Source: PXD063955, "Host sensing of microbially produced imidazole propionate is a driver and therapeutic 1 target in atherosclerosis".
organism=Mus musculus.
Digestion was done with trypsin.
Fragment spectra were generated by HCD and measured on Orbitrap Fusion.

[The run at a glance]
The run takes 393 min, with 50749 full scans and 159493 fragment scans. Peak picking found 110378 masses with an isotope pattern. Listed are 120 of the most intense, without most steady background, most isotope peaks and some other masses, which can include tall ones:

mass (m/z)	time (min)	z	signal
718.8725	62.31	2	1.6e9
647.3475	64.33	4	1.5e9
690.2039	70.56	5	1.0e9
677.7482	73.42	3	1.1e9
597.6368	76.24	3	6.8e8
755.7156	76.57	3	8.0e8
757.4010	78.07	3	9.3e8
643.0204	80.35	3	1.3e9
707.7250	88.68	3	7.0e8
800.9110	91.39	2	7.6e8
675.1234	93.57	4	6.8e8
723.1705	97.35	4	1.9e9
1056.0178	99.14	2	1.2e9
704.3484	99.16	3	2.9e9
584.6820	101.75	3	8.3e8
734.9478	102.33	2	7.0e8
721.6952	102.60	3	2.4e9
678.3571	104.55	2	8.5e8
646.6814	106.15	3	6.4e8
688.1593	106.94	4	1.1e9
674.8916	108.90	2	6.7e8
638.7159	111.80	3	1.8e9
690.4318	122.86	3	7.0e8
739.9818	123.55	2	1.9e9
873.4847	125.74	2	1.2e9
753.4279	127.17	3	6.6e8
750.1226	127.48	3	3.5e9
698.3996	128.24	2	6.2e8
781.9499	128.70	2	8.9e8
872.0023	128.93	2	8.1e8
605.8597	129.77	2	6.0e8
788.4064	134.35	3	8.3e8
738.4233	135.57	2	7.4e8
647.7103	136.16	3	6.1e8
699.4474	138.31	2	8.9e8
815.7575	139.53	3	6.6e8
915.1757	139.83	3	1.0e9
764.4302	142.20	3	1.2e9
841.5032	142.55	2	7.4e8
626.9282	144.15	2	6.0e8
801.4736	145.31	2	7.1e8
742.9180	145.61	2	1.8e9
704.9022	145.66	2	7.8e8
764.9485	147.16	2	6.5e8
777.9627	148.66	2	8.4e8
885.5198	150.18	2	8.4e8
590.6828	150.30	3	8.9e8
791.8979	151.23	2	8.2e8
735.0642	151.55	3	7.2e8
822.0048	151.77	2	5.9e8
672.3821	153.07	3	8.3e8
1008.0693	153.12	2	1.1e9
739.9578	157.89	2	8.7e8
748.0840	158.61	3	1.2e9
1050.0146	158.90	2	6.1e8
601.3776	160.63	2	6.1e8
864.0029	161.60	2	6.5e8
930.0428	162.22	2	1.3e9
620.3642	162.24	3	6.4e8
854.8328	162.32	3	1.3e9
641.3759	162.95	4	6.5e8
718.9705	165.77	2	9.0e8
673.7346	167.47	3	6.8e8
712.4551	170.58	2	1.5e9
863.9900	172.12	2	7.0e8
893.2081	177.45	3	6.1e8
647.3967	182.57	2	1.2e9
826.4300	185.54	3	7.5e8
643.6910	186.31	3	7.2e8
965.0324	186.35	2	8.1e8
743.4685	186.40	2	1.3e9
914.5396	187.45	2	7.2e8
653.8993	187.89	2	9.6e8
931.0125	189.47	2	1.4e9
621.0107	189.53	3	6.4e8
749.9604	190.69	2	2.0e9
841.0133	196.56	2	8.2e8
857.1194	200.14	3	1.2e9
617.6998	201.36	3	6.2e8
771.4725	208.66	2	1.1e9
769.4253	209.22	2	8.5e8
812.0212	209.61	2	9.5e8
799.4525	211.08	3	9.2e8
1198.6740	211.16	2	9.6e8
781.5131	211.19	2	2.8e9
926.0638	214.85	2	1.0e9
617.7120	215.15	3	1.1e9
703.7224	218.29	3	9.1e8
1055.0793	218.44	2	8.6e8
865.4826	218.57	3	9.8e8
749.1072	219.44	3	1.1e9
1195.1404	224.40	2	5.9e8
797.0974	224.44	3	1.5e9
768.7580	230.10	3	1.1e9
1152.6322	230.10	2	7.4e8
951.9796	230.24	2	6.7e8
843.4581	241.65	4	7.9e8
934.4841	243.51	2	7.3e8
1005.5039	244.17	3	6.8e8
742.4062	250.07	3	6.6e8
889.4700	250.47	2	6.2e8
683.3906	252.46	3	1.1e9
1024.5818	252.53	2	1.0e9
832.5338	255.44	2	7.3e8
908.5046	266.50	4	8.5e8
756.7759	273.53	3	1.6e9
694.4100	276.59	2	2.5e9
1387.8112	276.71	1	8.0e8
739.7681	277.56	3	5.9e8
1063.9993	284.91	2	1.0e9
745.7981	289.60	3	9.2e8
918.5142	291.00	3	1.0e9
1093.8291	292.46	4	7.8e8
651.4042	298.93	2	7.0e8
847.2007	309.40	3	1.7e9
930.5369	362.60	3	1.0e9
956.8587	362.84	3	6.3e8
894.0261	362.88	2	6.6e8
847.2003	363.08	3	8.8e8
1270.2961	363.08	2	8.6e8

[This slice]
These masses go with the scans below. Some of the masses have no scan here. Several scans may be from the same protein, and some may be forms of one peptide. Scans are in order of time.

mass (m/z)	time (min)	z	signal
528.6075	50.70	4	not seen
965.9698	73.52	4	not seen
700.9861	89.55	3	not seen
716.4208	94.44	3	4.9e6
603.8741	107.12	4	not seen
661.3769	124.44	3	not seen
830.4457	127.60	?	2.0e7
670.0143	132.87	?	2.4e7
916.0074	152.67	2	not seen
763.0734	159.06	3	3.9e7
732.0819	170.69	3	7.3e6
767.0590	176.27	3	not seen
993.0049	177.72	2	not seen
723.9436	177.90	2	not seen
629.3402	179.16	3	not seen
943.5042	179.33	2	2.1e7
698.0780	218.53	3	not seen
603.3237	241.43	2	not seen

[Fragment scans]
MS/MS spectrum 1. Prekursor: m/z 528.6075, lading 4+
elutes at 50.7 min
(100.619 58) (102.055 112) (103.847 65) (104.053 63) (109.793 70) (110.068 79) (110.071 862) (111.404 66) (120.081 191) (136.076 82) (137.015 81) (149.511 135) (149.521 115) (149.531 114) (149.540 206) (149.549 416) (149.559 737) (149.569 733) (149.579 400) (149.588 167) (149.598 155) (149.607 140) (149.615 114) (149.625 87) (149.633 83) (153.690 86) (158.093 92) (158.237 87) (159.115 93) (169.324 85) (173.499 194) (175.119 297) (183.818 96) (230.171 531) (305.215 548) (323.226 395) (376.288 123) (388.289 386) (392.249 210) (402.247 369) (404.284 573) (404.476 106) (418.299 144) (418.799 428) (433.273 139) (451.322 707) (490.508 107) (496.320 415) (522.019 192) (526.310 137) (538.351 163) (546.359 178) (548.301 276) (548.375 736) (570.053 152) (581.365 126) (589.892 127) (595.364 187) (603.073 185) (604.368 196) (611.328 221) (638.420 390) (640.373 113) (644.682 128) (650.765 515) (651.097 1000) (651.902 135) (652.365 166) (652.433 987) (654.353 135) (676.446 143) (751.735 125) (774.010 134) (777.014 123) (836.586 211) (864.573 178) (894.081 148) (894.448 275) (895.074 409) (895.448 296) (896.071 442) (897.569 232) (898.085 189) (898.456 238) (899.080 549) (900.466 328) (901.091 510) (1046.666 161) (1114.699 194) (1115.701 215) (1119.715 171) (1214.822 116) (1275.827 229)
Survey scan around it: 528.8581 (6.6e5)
Best hit: [TMTpro]-VK[TMTpro]PPTK[TMTpro]PK[TMTpro]
Confidence: almost certain, 98%
Peak annotations:
intact tag: 305.22
a1: 376.29
b1: 404.28
b2^2+: 418.80
y1: 451.32
b6^3+: 522.02
y2: 548.38
y7^3+: 570.05
y5^2+: 589.89
y6^2+: 638.42
b6-NH3^2+: 774.01
b2: 836.59
b5-NH3: 1114.70
b5-NH3 isotope: 1115.70
y6: 1275.83

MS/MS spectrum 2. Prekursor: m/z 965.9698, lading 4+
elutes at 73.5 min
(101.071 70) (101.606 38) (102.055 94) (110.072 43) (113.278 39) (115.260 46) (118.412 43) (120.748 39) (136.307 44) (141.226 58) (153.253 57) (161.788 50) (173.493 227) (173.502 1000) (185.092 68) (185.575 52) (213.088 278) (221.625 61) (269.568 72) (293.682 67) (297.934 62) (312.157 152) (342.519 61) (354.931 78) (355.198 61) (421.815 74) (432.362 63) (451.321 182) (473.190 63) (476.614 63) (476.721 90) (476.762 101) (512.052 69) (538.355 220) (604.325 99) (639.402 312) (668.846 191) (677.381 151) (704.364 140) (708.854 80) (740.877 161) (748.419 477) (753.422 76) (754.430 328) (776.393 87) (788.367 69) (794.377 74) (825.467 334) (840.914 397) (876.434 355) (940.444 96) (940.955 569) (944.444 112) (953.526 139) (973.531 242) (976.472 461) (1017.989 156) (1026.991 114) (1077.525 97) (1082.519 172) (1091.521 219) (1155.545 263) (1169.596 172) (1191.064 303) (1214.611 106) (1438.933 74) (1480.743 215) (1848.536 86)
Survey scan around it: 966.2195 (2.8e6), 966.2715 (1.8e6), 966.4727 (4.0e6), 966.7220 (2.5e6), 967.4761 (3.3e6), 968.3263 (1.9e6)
Best hit: [TMTpro]-ATEAAPQPHEASGEAEATEQAPDVSEQADTSK[TMTpro]
Confidence: almost certain, 99%
Peak annotations:
Imm-Q: 101.07
Imm-E: 102.06
Imm-H: 110.07
int(PD-CO): 185.09
int(PD): 213.09
int(PDV): 312.16
y1: 451.32
y2: 538.36
b9^2+: 604.33
y3: 639.40
b10^2+: 668.85
b4: 677.38
b11^2+: 704.36
y11^2+: 740.88
b5: 748.42
y4: 754.43
b13^2+: 776.39
y5: 825.47
b14^2+: 840.91
b15^2+: 876.43
b16^2+: 940.96
y6: 953.53
b7: 973.53
b17^2+: 976.47
b18-H2O^2+: 1017.99
b18^2+: 1026.99
b19-H2O^2+: 1082.52
b19^2+: 1091.52
b20^2+: 1155.55
y8: 1169.60
b21^2+: 1191.06
y11: 1480.74

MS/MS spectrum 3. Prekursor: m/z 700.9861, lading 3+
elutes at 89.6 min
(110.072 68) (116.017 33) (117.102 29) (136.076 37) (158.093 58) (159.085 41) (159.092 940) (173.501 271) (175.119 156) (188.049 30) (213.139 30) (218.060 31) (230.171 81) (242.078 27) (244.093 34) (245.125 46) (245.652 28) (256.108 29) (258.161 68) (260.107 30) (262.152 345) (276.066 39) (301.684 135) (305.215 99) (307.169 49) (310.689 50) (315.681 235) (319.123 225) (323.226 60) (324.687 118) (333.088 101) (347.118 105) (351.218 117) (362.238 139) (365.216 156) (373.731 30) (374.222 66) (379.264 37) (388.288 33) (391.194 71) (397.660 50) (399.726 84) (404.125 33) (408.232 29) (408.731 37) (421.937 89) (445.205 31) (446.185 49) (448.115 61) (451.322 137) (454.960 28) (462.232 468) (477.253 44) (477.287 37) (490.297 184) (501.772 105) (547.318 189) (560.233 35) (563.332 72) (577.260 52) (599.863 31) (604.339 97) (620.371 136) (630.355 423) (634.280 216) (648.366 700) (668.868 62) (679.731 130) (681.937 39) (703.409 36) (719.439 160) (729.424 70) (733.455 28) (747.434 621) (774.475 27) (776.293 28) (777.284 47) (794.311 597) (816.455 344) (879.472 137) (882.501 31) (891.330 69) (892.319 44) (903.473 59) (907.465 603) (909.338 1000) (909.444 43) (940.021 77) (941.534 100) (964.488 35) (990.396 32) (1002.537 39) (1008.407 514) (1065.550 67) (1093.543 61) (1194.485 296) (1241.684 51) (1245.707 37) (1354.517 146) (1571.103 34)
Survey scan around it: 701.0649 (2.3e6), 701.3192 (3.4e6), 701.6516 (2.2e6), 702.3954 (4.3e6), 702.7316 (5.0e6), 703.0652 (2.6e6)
Best hit: [TMTpro]-GQGTVC[Carbamidomethyl]WVDC[Carbamidomethyl]GDAESR
Confidence: almost certain, 99%
Peak annotations:
y1-NH3: 158.09
Imm-W: 159.09
y1: 175.12
int(C[Carbamidomethyl]G): 218.06
int(GDA): 244.09
y2-NH3: 245.13
int(VC[Carbamidomethyl]): 260.11
y2: 262.15
int(DC[Carbamidomethyl]): 276.07
intact tag: 305.22
int(C[Carbamidomethyl]W-CO): 319.12
int(DC[Carbamidomethyl]G): 333.09
int(C[Carbamidomethyl]W): 347.12
b1: 362.24
y3: 391.19
y7^2+: 397.66
int(C[Carbamidomethyl]GDA): 404.13
y4-NH3: 445.21
int(VC[Carbamidomethyl]W): 446.19
int(DC[Carbamidomethyl]GD): 448.12
y4: 462.23
b2: 490.30
b3: 547.32
y5-NH3: 560.23
y5: 577.26
a4: 620.37
b4-H2O: 630.36
y6: 634.28
b4: 648.37
a5: 719.44
b5-H2O: 729.42
b5: 747.43
y7-NH3: 777.28
y7: 794.31
a6: 879.47
y8-H2O: 891.33
y8-NH3: 892.32
b6: 907.47
y8: 909.34
y9-H2O: 990.40
y9: 1008.41
a7: 1065.55
b7: 1093.54
y10: 1194.49
y11: 1354.52

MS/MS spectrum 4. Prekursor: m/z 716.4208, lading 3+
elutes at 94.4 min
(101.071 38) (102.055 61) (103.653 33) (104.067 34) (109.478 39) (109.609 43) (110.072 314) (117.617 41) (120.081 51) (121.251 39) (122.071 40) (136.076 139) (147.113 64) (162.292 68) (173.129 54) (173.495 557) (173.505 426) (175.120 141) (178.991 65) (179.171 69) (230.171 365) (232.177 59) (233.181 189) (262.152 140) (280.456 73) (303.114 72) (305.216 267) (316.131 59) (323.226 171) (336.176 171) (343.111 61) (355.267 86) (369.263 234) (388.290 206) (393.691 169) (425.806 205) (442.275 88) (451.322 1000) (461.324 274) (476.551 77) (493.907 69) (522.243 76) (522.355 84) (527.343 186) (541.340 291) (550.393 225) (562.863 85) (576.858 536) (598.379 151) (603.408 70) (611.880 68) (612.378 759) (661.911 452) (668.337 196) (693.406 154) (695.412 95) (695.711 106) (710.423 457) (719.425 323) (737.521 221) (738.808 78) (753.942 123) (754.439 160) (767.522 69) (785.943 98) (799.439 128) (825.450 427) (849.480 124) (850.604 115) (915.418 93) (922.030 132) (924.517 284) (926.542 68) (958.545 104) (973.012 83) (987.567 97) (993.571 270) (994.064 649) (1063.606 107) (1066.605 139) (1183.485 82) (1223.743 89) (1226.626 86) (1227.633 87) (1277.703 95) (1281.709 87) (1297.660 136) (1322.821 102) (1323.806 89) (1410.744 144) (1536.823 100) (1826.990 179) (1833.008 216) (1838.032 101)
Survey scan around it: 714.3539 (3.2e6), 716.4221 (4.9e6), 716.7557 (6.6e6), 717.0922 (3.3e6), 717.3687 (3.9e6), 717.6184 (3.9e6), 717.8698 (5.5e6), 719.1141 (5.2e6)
Best hit: [TMTpro]-K[TMTpro]IAC[Carbamidomethyl]AAVDC[Carbamidomethyl]VK[TMTpro]
Confidence: almost certain, 99%
Peak annotations:
int(AC[Carbamidomethyl]A): 303.11
intact tag: 305.22
b1^2+: 369.26
b2^2+: 425.81
y1: 451.32
b3^2+: 461.32
b4^2+: 541.34
y2: 550.39
b5^2+: 576.86
b6^2+: 612.38
b7^2+: 661.91
y3: 710.42
b8^2+: 719.43
b1: 737.52
b9^2+: 799.44
y4: 825.45
b2: 850.60
y5: 924.52
b6: 1223.74
y8: 1226.63
y8 isotope: 1227.63
y9: 1297.66
b7: 1322.82
y10: 1410.74

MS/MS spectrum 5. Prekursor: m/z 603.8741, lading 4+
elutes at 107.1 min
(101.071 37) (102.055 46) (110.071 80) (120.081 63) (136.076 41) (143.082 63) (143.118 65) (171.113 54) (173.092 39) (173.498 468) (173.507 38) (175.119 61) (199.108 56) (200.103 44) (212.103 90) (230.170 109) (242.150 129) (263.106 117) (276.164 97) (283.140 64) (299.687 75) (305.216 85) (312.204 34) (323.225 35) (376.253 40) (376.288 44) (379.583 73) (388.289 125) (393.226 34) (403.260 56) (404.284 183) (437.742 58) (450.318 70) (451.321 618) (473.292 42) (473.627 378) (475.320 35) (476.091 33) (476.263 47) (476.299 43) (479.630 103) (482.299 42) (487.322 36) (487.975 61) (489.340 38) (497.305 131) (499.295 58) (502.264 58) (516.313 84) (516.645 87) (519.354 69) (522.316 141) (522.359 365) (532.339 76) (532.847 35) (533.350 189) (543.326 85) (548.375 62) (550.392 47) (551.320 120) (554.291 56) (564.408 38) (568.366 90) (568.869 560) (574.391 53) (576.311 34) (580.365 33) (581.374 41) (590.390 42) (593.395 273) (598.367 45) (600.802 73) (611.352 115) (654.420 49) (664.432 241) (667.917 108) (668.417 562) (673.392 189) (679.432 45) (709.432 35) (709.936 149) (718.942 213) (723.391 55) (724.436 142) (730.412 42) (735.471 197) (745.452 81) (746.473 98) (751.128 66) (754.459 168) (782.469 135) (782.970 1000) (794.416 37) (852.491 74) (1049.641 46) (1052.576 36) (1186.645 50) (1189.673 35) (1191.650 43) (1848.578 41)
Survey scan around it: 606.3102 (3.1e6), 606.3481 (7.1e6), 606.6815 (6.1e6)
Best hit: [TMTpro]-K[TMTpro]GTGIAAQTAGIAAAAK[TMTpro]
Confidence: almost certain, 99%
Peak annotations:
Imm-Q: 101.07
int(AA): 143.08
int(GI-CO): 143.12
int(GI): 171.11
int(TA): 173.09
int(AQ): 200.10
int(GIA): 242.15
intact tag: 305.22
y1: 451.32
y2: 522.36
b5^2+: 533.35
b6^2+: 568.87
y3: 593.40
y4: 664.43
b8^2+: 668.42
b9-H2O^2+: 709.94
b9^2+: 718.94
y5: 735.47
b10-H2O^2+: 745.45
b10^2+: 754.46
b11^2+: 782.97

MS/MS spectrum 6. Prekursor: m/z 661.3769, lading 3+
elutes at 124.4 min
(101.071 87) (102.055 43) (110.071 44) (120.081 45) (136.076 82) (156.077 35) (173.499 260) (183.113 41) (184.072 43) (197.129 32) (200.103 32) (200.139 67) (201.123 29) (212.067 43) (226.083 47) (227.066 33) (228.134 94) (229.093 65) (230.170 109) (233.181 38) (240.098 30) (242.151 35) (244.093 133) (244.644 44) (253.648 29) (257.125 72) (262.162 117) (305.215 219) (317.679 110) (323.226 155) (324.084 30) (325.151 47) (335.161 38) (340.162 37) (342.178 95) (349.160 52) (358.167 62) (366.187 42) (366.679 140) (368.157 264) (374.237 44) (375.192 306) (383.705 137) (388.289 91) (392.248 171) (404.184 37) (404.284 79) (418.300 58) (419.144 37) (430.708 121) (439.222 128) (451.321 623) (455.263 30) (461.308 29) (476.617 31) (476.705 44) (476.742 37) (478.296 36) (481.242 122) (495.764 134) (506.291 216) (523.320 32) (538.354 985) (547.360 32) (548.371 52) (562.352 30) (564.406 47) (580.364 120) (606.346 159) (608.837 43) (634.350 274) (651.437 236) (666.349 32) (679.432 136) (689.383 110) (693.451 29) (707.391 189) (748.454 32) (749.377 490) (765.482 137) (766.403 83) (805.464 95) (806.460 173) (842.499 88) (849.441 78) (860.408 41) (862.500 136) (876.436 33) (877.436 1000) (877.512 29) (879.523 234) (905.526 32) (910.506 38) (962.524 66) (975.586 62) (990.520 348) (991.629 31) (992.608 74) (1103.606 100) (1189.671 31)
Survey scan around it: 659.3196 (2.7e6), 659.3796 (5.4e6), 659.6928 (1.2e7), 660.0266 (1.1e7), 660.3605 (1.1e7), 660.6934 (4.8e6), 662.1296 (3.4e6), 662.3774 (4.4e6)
Best hit: [TMTpro]-SNQDQILNNLSK[TMTpro]
Confidence: almost certain, 99%
Peak annotations:
Imm-Q: 101.07
int(LS-H2O): 183.11
int(LN-CO): 200.14
int(LS): 201.12
int(LN): 228.13
int(NN): 229.09
int(QI): 242.15
int(QD): 244.09
intact tag: 305.22
int(LNN): 342.18
y4-H2O^2+: 374.24
b1: 392.25
y1: 451.32
int(ILNN): 455.26
a2: 478.30
b2: 506.29
y2: 538.35
b3: 634.35
y3: 651.44
y4-NH3: 748.45
b4: 749.38
y4: 765.48
a5: 849.44
b5-NH3: 860.41
y5-NH3: 862.50
b5: 877.44
y5: 879.52
a6: 962.52
y6-NH3: 975.59
b6: 990.52
y6: 992.61
b7: 1103.61

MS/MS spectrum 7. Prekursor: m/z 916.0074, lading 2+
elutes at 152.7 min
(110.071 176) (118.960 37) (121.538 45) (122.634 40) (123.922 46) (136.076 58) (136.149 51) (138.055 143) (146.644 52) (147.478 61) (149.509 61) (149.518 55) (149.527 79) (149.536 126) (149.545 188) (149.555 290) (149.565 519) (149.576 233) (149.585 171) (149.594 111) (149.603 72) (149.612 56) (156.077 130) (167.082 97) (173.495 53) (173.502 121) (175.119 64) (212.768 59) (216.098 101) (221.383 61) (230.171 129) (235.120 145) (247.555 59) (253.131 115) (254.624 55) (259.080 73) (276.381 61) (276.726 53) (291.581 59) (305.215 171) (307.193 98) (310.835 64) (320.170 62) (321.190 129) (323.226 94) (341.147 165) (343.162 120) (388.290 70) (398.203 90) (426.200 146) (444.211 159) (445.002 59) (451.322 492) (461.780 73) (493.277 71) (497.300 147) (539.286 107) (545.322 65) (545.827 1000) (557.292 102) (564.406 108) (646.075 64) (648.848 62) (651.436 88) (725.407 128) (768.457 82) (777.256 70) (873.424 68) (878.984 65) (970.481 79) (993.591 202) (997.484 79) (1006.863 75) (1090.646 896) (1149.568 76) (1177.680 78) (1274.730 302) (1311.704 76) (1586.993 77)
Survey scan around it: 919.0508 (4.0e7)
Best hit: TGGLDLPSPPSGTSLK[TMTpro]
Confidence: almost certain, 99%
Peak annotations:
b3: 216.10
intact tag: 305.22
int(GGLD): 343.16
b5-H2O: 426.20
b5: 444.21
y1: 451.32
b6-H2O: 539.29
y8^2+: 545.83
b6: 557.29
y2: 564.41
y3: 651.44
y7: 993.59
y8: 1090.65
y9: 1177.68
y10: 1274.73

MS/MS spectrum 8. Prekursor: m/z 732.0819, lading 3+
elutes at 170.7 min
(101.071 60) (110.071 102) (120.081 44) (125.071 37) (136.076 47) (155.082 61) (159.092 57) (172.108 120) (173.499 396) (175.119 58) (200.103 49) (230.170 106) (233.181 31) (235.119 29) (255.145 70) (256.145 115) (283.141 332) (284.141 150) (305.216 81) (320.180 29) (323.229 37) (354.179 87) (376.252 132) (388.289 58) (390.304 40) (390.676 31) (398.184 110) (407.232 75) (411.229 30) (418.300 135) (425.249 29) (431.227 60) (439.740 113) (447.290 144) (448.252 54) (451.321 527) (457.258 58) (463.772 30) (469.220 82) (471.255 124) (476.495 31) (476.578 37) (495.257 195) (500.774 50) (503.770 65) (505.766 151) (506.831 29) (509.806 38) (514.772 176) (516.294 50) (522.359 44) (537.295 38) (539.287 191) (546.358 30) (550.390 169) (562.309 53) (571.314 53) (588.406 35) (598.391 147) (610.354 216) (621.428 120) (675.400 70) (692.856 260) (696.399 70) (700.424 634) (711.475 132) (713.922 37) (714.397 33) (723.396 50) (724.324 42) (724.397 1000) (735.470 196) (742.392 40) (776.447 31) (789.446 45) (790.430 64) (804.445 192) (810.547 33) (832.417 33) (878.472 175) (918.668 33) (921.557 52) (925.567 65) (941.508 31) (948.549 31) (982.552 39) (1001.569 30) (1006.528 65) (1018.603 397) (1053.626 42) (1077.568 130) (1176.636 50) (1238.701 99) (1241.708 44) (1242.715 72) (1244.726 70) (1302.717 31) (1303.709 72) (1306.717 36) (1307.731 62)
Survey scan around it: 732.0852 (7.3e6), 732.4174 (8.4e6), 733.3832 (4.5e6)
Best hit: [TMTpro]-AAYNPGQAVPWNAVK[TMTpro]
Confidence: almost certain, 99%
Peak annotations:
Imm-Q: 101.07
Imm-Y: 136.08
Imm-W: 159.09
int(PGQ): 283.14
intact tag: 305.22
int(PGQA): 354.18
b1: 376.25
int(PWN): 398.18
b2: 447.29
y1: 451.32
int(PWNA): 469.22
y6^2+: 509.81
y2: 550.39
b3: 610.35
y3: 621.43
a4: 696.40
b4: 724.40
y4: 735.47
b6: 878.47
y5: 921.56
y6-NH3: 1001.57
b7: 1006.53
y6: 1018.60
b8: 1077.57
b9: 1176.64

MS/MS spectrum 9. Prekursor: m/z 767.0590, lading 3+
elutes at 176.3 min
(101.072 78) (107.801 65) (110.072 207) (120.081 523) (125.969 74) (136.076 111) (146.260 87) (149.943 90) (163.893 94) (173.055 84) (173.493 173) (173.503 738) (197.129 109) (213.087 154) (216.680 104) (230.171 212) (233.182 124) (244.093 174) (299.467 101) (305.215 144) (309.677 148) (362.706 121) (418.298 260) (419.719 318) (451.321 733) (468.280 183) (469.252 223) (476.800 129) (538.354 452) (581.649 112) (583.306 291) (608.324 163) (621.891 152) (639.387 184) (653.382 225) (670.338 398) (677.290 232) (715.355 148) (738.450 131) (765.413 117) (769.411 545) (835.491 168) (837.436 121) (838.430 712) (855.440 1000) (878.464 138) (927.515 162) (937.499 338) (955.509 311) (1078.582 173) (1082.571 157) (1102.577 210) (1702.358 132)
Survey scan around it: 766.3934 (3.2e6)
Best hit: [TMTpro]-YDSVSVFN[Deamidated]GAVSDDSK[TMTpro]
Confidence: highly likely, 85%
Peak annotations:
Imm-F: 120.08
Imm-Y: 136.08
int(N[Deamidated]G): 173.06
int(N[Deamidated]GA): 244.09
intact tag: 305.22
y1: 451.32
b1: 468.28
y2: 538.35
b2: 583.31
y3: 653.38
b3: 670.34
b4: 769.41
y5-H2O: 837.44
b5-H2O: 838.43
y5: 855.44
a6: 927.52
b6-H2O: 937.50
b6: 955.51
y8: 1082.57
b7: 1102.58

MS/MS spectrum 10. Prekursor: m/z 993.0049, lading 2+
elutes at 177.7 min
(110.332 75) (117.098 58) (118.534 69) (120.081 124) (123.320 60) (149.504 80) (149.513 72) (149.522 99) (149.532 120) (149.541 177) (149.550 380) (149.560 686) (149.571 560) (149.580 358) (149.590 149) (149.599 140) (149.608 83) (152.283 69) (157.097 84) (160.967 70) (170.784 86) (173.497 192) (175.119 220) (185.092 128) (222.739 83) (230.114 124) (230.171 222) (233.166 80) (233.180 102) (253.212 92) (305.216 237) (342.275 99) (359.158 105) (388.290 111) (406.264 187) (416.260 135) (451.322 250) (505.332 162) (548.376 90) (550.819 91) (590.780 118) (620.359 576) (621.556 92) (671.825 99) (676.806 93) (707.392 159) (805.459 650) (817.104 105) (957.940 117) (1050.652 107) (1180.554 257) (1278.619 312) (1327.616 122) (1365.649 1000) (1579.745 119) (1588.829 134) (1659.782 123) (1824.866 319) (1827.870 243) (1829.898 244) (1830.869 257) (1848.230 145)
Best hit: [TMTpro]-TVDSPTC[Carbamidomethyl]DFLELQR
Confidence: almost certain, 99%
Peak annotations:
Imm-F: 120.08
y1: 175.12
intact tag: 305.22
b1: 406.26
y3: 416.26
b2: 505.33
b3: 620.36
b4: 707.39
y6: 805.46
b8: 1180.55
y10: 1278.62
b9: 1327.62
y11: 1365.65
y13: 1579.75

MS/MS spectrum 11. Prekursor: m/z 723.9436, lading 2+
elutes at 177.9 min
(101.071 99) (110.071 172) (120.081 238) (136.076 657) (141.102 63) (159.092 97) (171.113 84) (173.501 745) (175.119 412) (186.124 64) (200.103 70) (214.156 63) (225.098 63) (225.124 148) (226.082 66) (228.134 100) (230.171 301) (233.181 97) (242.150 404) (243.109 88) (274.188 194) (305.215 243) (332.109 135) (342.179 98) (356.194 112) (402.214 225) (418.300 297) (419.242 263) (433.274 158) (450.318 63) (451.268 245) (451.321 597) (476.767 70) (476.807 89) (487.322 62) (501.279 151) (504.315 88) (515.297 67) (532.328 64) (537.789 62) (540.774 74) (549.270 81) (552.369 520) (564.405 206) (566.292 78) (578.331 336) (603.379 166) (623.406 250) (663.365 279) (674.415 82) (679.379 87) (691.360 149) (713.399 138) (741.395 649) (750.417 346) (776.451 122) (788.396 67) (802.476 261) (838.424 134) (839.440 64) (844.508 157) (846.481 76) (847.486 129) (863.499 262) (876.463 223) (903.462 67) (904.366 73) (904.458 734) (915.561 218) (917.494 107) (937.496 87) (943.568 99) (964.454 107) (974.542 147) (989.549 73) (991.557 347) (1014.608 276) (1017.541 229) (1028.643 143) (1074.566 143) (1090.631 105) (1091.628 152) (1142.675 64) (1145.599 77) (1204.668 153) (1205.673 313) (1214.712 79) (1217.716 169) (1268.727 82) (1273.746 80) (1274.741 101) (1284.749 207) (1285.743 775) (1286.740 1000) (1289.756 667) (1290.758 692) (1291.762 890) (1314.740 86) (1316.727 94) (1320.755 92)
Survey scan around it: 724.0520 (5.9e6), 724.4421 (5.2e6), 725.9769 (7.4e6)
Best hit: [TMTpro]-QAVAQILPFR
Confidence: highly likely, 90%
Peak annotations:
Imm-Q: 101.07
Imm-F: 120.08
y1: 175.12
intact tag: 305.22
y3-NH3: 402.21
y3: 419.24
b1: 433.27
b2: 504.32
y4-NH3: 515.30
y4: 532.33
b3: 603.38
b4: 674.42
b5: 802.48
y7: 844.51
b6: 915.56
y8: 943.57
y9: 1014.61
b7: 1028.64
Another precursor seems to contribute: [TMTpro]-LC[Carbamidomethyl]YYIGATDDAATK[TMTpro], charge 3, m/z 724.05; its peaks: y1 451.32, y2 552.37, b2 578.33, y3 623.41, b3 741.40, b4 904.46, b5 1017.54, b6 1074.57, b7 1145.60

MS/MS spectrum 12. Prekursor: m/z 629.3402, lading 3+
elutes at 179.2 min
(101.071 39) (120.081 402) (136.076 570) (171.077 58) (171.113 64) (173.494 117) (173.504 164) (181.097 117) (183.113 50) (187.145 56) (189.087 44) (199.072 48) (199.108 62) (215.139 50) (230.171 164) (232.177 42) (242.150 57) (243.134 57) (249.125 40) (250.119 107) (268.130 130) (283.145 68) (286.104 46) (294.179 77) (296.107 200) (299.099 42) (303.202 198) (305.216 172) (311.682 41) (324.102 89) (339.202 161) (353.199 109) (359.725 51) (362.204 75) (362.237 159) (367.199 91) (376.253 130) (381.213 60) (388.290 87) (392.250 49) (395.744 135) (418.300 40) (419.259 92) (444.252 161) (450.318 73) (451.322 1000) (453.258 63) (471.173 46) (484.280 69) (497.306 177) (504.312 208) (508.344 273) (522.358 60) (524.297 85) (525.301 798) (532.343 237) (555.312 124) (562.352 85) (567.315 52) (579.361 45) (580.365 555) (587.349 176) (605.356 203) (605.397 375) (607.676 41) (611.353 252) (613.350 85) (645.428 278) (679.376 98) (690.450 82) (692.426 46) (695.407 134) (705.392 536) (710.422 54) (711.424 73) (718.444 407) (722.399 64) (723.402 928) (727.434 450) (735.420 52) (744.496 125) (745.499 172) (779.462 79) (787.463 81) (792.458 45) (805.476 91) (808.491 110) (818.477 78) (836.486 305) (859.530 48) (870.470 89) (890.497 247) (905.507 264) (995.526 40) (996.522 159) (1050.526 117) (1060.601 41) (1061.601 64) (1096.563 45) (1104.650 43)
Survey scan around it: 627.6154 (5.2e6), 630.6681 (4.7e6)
Best hit: [TMTpro]-GYPTIC[Carbamidomethyl]YFEK[TMTpro]
Confidence: almost certain, 99%
Peak annotations:
Imm-F: 120.08
Imm-Y: 136.08
int(PT-CO): 171.11
int(PT-H2O): 181.10
int(TI-CO): 187.15
int(PT): 199.11
int(TI): 215.14
int(C[Carbamidomethyl]Y-CO): 296.11
intact tag: 305.22
int(C[Carbamidomethyl]Y): 324.10
b1: 362.24
y1: 451.32
int(C[Carbamidomethyl]YF): 471.17
a2: 497.31
b2: 525.30
y2-H2O: 562.35
y2: 580.37
a4: 695.41
b4-H2O: 705.39
b4: 723.40
y3: 727.43
a5: 808.49
b5-H2O: 818.48
b5: 836.49
y4: 890.50
b6: 996.52
y5: 1050.53

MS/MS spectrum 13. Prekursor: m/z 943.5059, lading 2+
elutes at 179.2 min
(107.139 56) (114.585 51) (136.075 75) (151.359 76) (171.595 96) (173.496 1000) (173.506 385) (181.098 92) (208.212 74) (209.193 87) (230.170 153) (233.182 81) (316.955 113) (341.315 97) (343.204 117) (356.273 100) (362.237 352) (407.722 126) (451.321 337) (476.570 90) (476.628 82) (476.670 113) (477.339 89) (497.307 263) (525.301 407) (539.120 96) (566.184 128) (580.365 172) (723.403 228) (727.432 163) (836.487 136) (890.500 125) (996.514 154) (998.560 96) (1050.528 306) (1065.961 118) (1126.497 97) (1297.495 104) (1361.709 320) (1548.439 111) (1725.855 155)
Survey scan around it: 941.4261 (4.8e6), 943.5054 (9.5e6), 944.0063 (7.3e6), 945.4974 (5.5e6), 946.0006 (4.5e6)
The same neutral mass as scan 12, in a different charge state and at about the same time. Recurring here: that scan's b4, b5, b6, y1, y2, y3, y4 and y5.
Best hit: [TMTpro]-GYPTIC[Carbamidomethyl]YFEK[TMTpro]
Confidence: almost certain, 99%
Peak annotations:
Imm-Y: 136.08
b1: 362.24
y1: 451.32
a2: 497.31
b2: 525.30
y2: 580.37
b4: 723.40
y3: 727.43
b5: 836.49
y4: 890.50
b6: 996.51
y5: 1050.53
y8: 1361.71

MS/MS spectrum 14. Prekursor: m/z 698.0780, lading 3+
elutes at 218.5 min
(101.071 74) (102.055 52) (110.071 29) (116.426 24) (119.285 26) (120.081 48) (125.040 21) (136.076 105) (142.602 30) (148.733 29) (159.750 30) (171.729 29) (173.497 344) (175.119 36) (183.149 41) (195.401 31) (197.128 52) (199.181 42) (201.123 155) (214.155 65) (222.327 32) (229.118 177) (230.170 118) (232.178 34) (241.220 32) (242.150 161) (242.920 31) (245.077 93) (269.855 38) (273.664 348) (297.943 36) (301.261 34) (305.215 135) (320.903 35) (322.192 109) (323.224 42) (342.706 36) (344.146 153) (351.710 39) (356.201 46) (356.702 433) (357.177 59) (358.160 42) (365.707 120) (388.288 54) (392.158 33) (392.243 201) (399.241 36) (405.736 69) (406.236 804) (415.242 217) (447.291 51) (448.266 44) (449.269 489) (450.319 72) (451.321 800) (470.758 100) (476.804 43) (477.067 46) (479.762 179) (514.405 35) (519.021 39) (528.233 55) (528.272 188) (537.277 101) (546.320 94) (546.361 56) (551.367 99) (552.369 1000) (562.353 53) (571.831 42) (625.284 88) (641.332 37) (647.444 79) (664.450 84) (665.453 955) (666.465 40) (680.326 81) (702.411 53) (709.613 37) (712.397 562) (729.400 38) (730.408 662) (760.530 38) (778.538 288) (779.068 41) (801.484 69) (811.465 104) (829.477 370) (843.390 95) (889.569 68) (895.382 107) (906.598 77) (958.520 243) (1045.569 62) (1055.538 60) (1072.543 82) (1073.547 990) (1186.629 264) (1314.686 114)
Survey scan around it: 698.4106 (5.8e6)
Best hit: [TMTpro]-SGPPSVEDLQILTK[TMTpro]
Confidence: almost certain, 99%
Peak annotations:
Imm-Q: 101.07
Imm-E: 102.06
int(VE-CO): 201.12
int(LQ-CO): 214.16
int(VE): 229.12
int(LQ): 242.15
int(ED): 245.08
intact tag: 305.22
int(VED): 344.15
int(DLQ): 357.18
int(EDL): 358.16
b1: 392.24
b2: 449.27
y1: 451.32
int(PSVED): 528.23
b3: 546.32
y2: 552.37
int(PPSVED): 625.28
y3-H2O: 647.44
y3: 665.45
a5: 702.41
b5-H2O: 712.40
b5: 730.41
y4-H2O: 760.53
y4: 778.54
a6: 801.48
b6-H2O: 811.47
b6: 829.48
y5-NH3: 889.57
y5: 906.60
b7: 958.52
b8-H2O: 1055.54
b8: 1073.55
b9: 1186.63
b10: 1314.69

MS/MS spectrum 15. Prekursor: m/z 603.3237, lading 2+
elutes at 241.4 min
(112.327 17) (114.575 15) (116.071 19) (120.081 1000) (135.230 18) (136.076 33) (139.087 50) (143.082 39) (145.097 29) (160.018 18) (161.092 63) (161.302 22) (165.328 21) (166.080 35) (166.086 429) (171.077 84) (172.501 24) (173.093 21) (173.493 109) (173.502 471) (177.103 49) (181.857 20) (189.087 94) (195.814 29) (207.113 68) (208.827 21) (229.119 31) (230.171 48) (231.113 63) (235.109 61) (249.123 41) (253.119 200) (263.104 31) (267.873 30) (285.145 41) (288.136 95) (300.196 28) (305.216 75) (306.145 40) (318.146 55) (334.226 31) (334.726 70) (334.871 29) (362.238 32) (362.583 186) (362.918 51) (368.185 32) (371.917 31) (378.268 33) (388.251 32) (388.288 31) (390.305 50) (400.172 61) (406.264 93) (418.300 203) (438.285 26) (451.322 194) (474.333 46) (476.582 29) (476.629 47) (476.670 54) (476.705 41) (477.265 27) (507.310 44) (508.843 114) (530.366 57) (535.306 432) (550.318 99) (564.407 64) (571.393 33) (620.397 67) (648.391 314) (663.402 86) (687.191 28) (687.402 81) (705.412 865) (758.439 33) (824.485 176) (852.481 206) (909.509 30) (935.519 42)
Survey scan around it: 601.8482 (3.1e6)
Best hit: [TMTpro]-TELGFTSF
Confidence: almost certain, 99%
Peak annotations:
Imm-F: 120.08
int(TS-CO): 161.09
y1: 166.09
int(TS-H2O): 171.08
int(TS): 189.09
int(FT-H2O): 231.11
y2-H2O: 235.11
int(FT): 249.12
y2: 253.12
int(GFT-H2O): 288.14
intact tag: 305.22
int(GFT): 306.15
a1: 378.27
b1: 406.26
a2: 507.31
b2: 535.31
a3: 620.40
b3: 648.39
b4-H2O: 687.40
b4: 705.41
a5: 824.49
b5: 852.48
b6-H2O: 935.52

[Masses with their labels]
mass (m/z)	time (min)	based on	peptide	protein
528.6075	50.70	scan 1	[TMTpro]-VK[TMTpro]PPTK[TMTpro]PK[TMTpro]	Pcolce
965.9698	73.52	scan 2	[TMTpro]-ATEAAPQPHEASGEAEATEQAPDVSEQADTSK[TMTpro]	Ccar2
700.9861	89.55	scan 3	[TMTpro]-GQGTVC[Carbamidomethyl]WVDC[Carbamidomethyl]GDAESR	Pdia5
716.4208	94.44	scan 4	[TMTpro]-K[TMTpro]IAC[Carbamidomethyl]AAVDC[Carbamidomethyl]VK[TMTpro]	Pdia5
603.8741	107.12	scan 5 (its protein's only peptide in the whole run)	[TMTpro]-K[TMTpro]GTGIAAQTAGIAAAAK[TMTpro]	Mrps11 (rests on one peptide)
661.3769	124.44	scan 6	[TMTpro]-SNQDQILNNLSK[TMTpro]	Pcolce
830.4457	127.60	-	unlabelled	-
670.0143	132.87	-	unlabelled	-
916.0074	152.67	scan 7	TGGLDLPSPPSGTSLK[TMTpro]	Pcolce
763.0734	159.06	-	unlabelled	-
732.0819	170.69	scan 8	[TMTpro]-AAYNPGQAVPWNAVK[TMTpro]	Ccar2
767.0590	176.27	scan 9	[TMTpro]-YDSVSVFN[Deamidated]GAVSDDSK[TMTpro]	Pcolce
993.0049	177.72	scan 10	[TMTpro]-TVDSPTC[Carbamidomethyl]DFLELQR	Ccar2
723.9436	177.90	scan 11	[TMTpro]-QAVAQILPFR	H6pd
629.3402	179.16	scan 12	[TMTpro]-GYPTIC[Carbamidomethyl]YFEK[TMTpro]	Pdia5
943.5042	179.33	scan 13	[TMTpro]-GYPTIC[Carbamidomethyl]YFEK[TMTpro]	Pdia5
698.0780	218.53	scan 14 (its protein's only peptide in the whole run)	[TMTpro]-SGPPSVEDLQILTK[TMTpro]	Fez2 (rests on one peptide)
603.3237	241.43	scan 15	[TMTpro]-TELGFTSF	Pdia5

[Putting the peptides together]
- Scans 1, 6, 7 and 9: 4 peptides of Procollagen C-endopeptidase enhancer 1 (Pcolce, Q61398). These scans cover residues 214-229, 307-314, 389-404 and 446-457 of its 468 residues.
- Scans 2, 8 and 10: 3 peptides of Cell cycle and apoptosis regulator protein 2 (Ccar2, Q8VDP4). These scans cover residues 98-112, 232-245 and 447-478 of its 922 residues.
- Scans 3, 4, 12, 13 and 15: 4 peptides of Protein disulfide-isomerase A5 (Pdia5, Q921X9). These scans cover residues 74-89, 224-233, 446-456 and 491-498 of its 517 residues.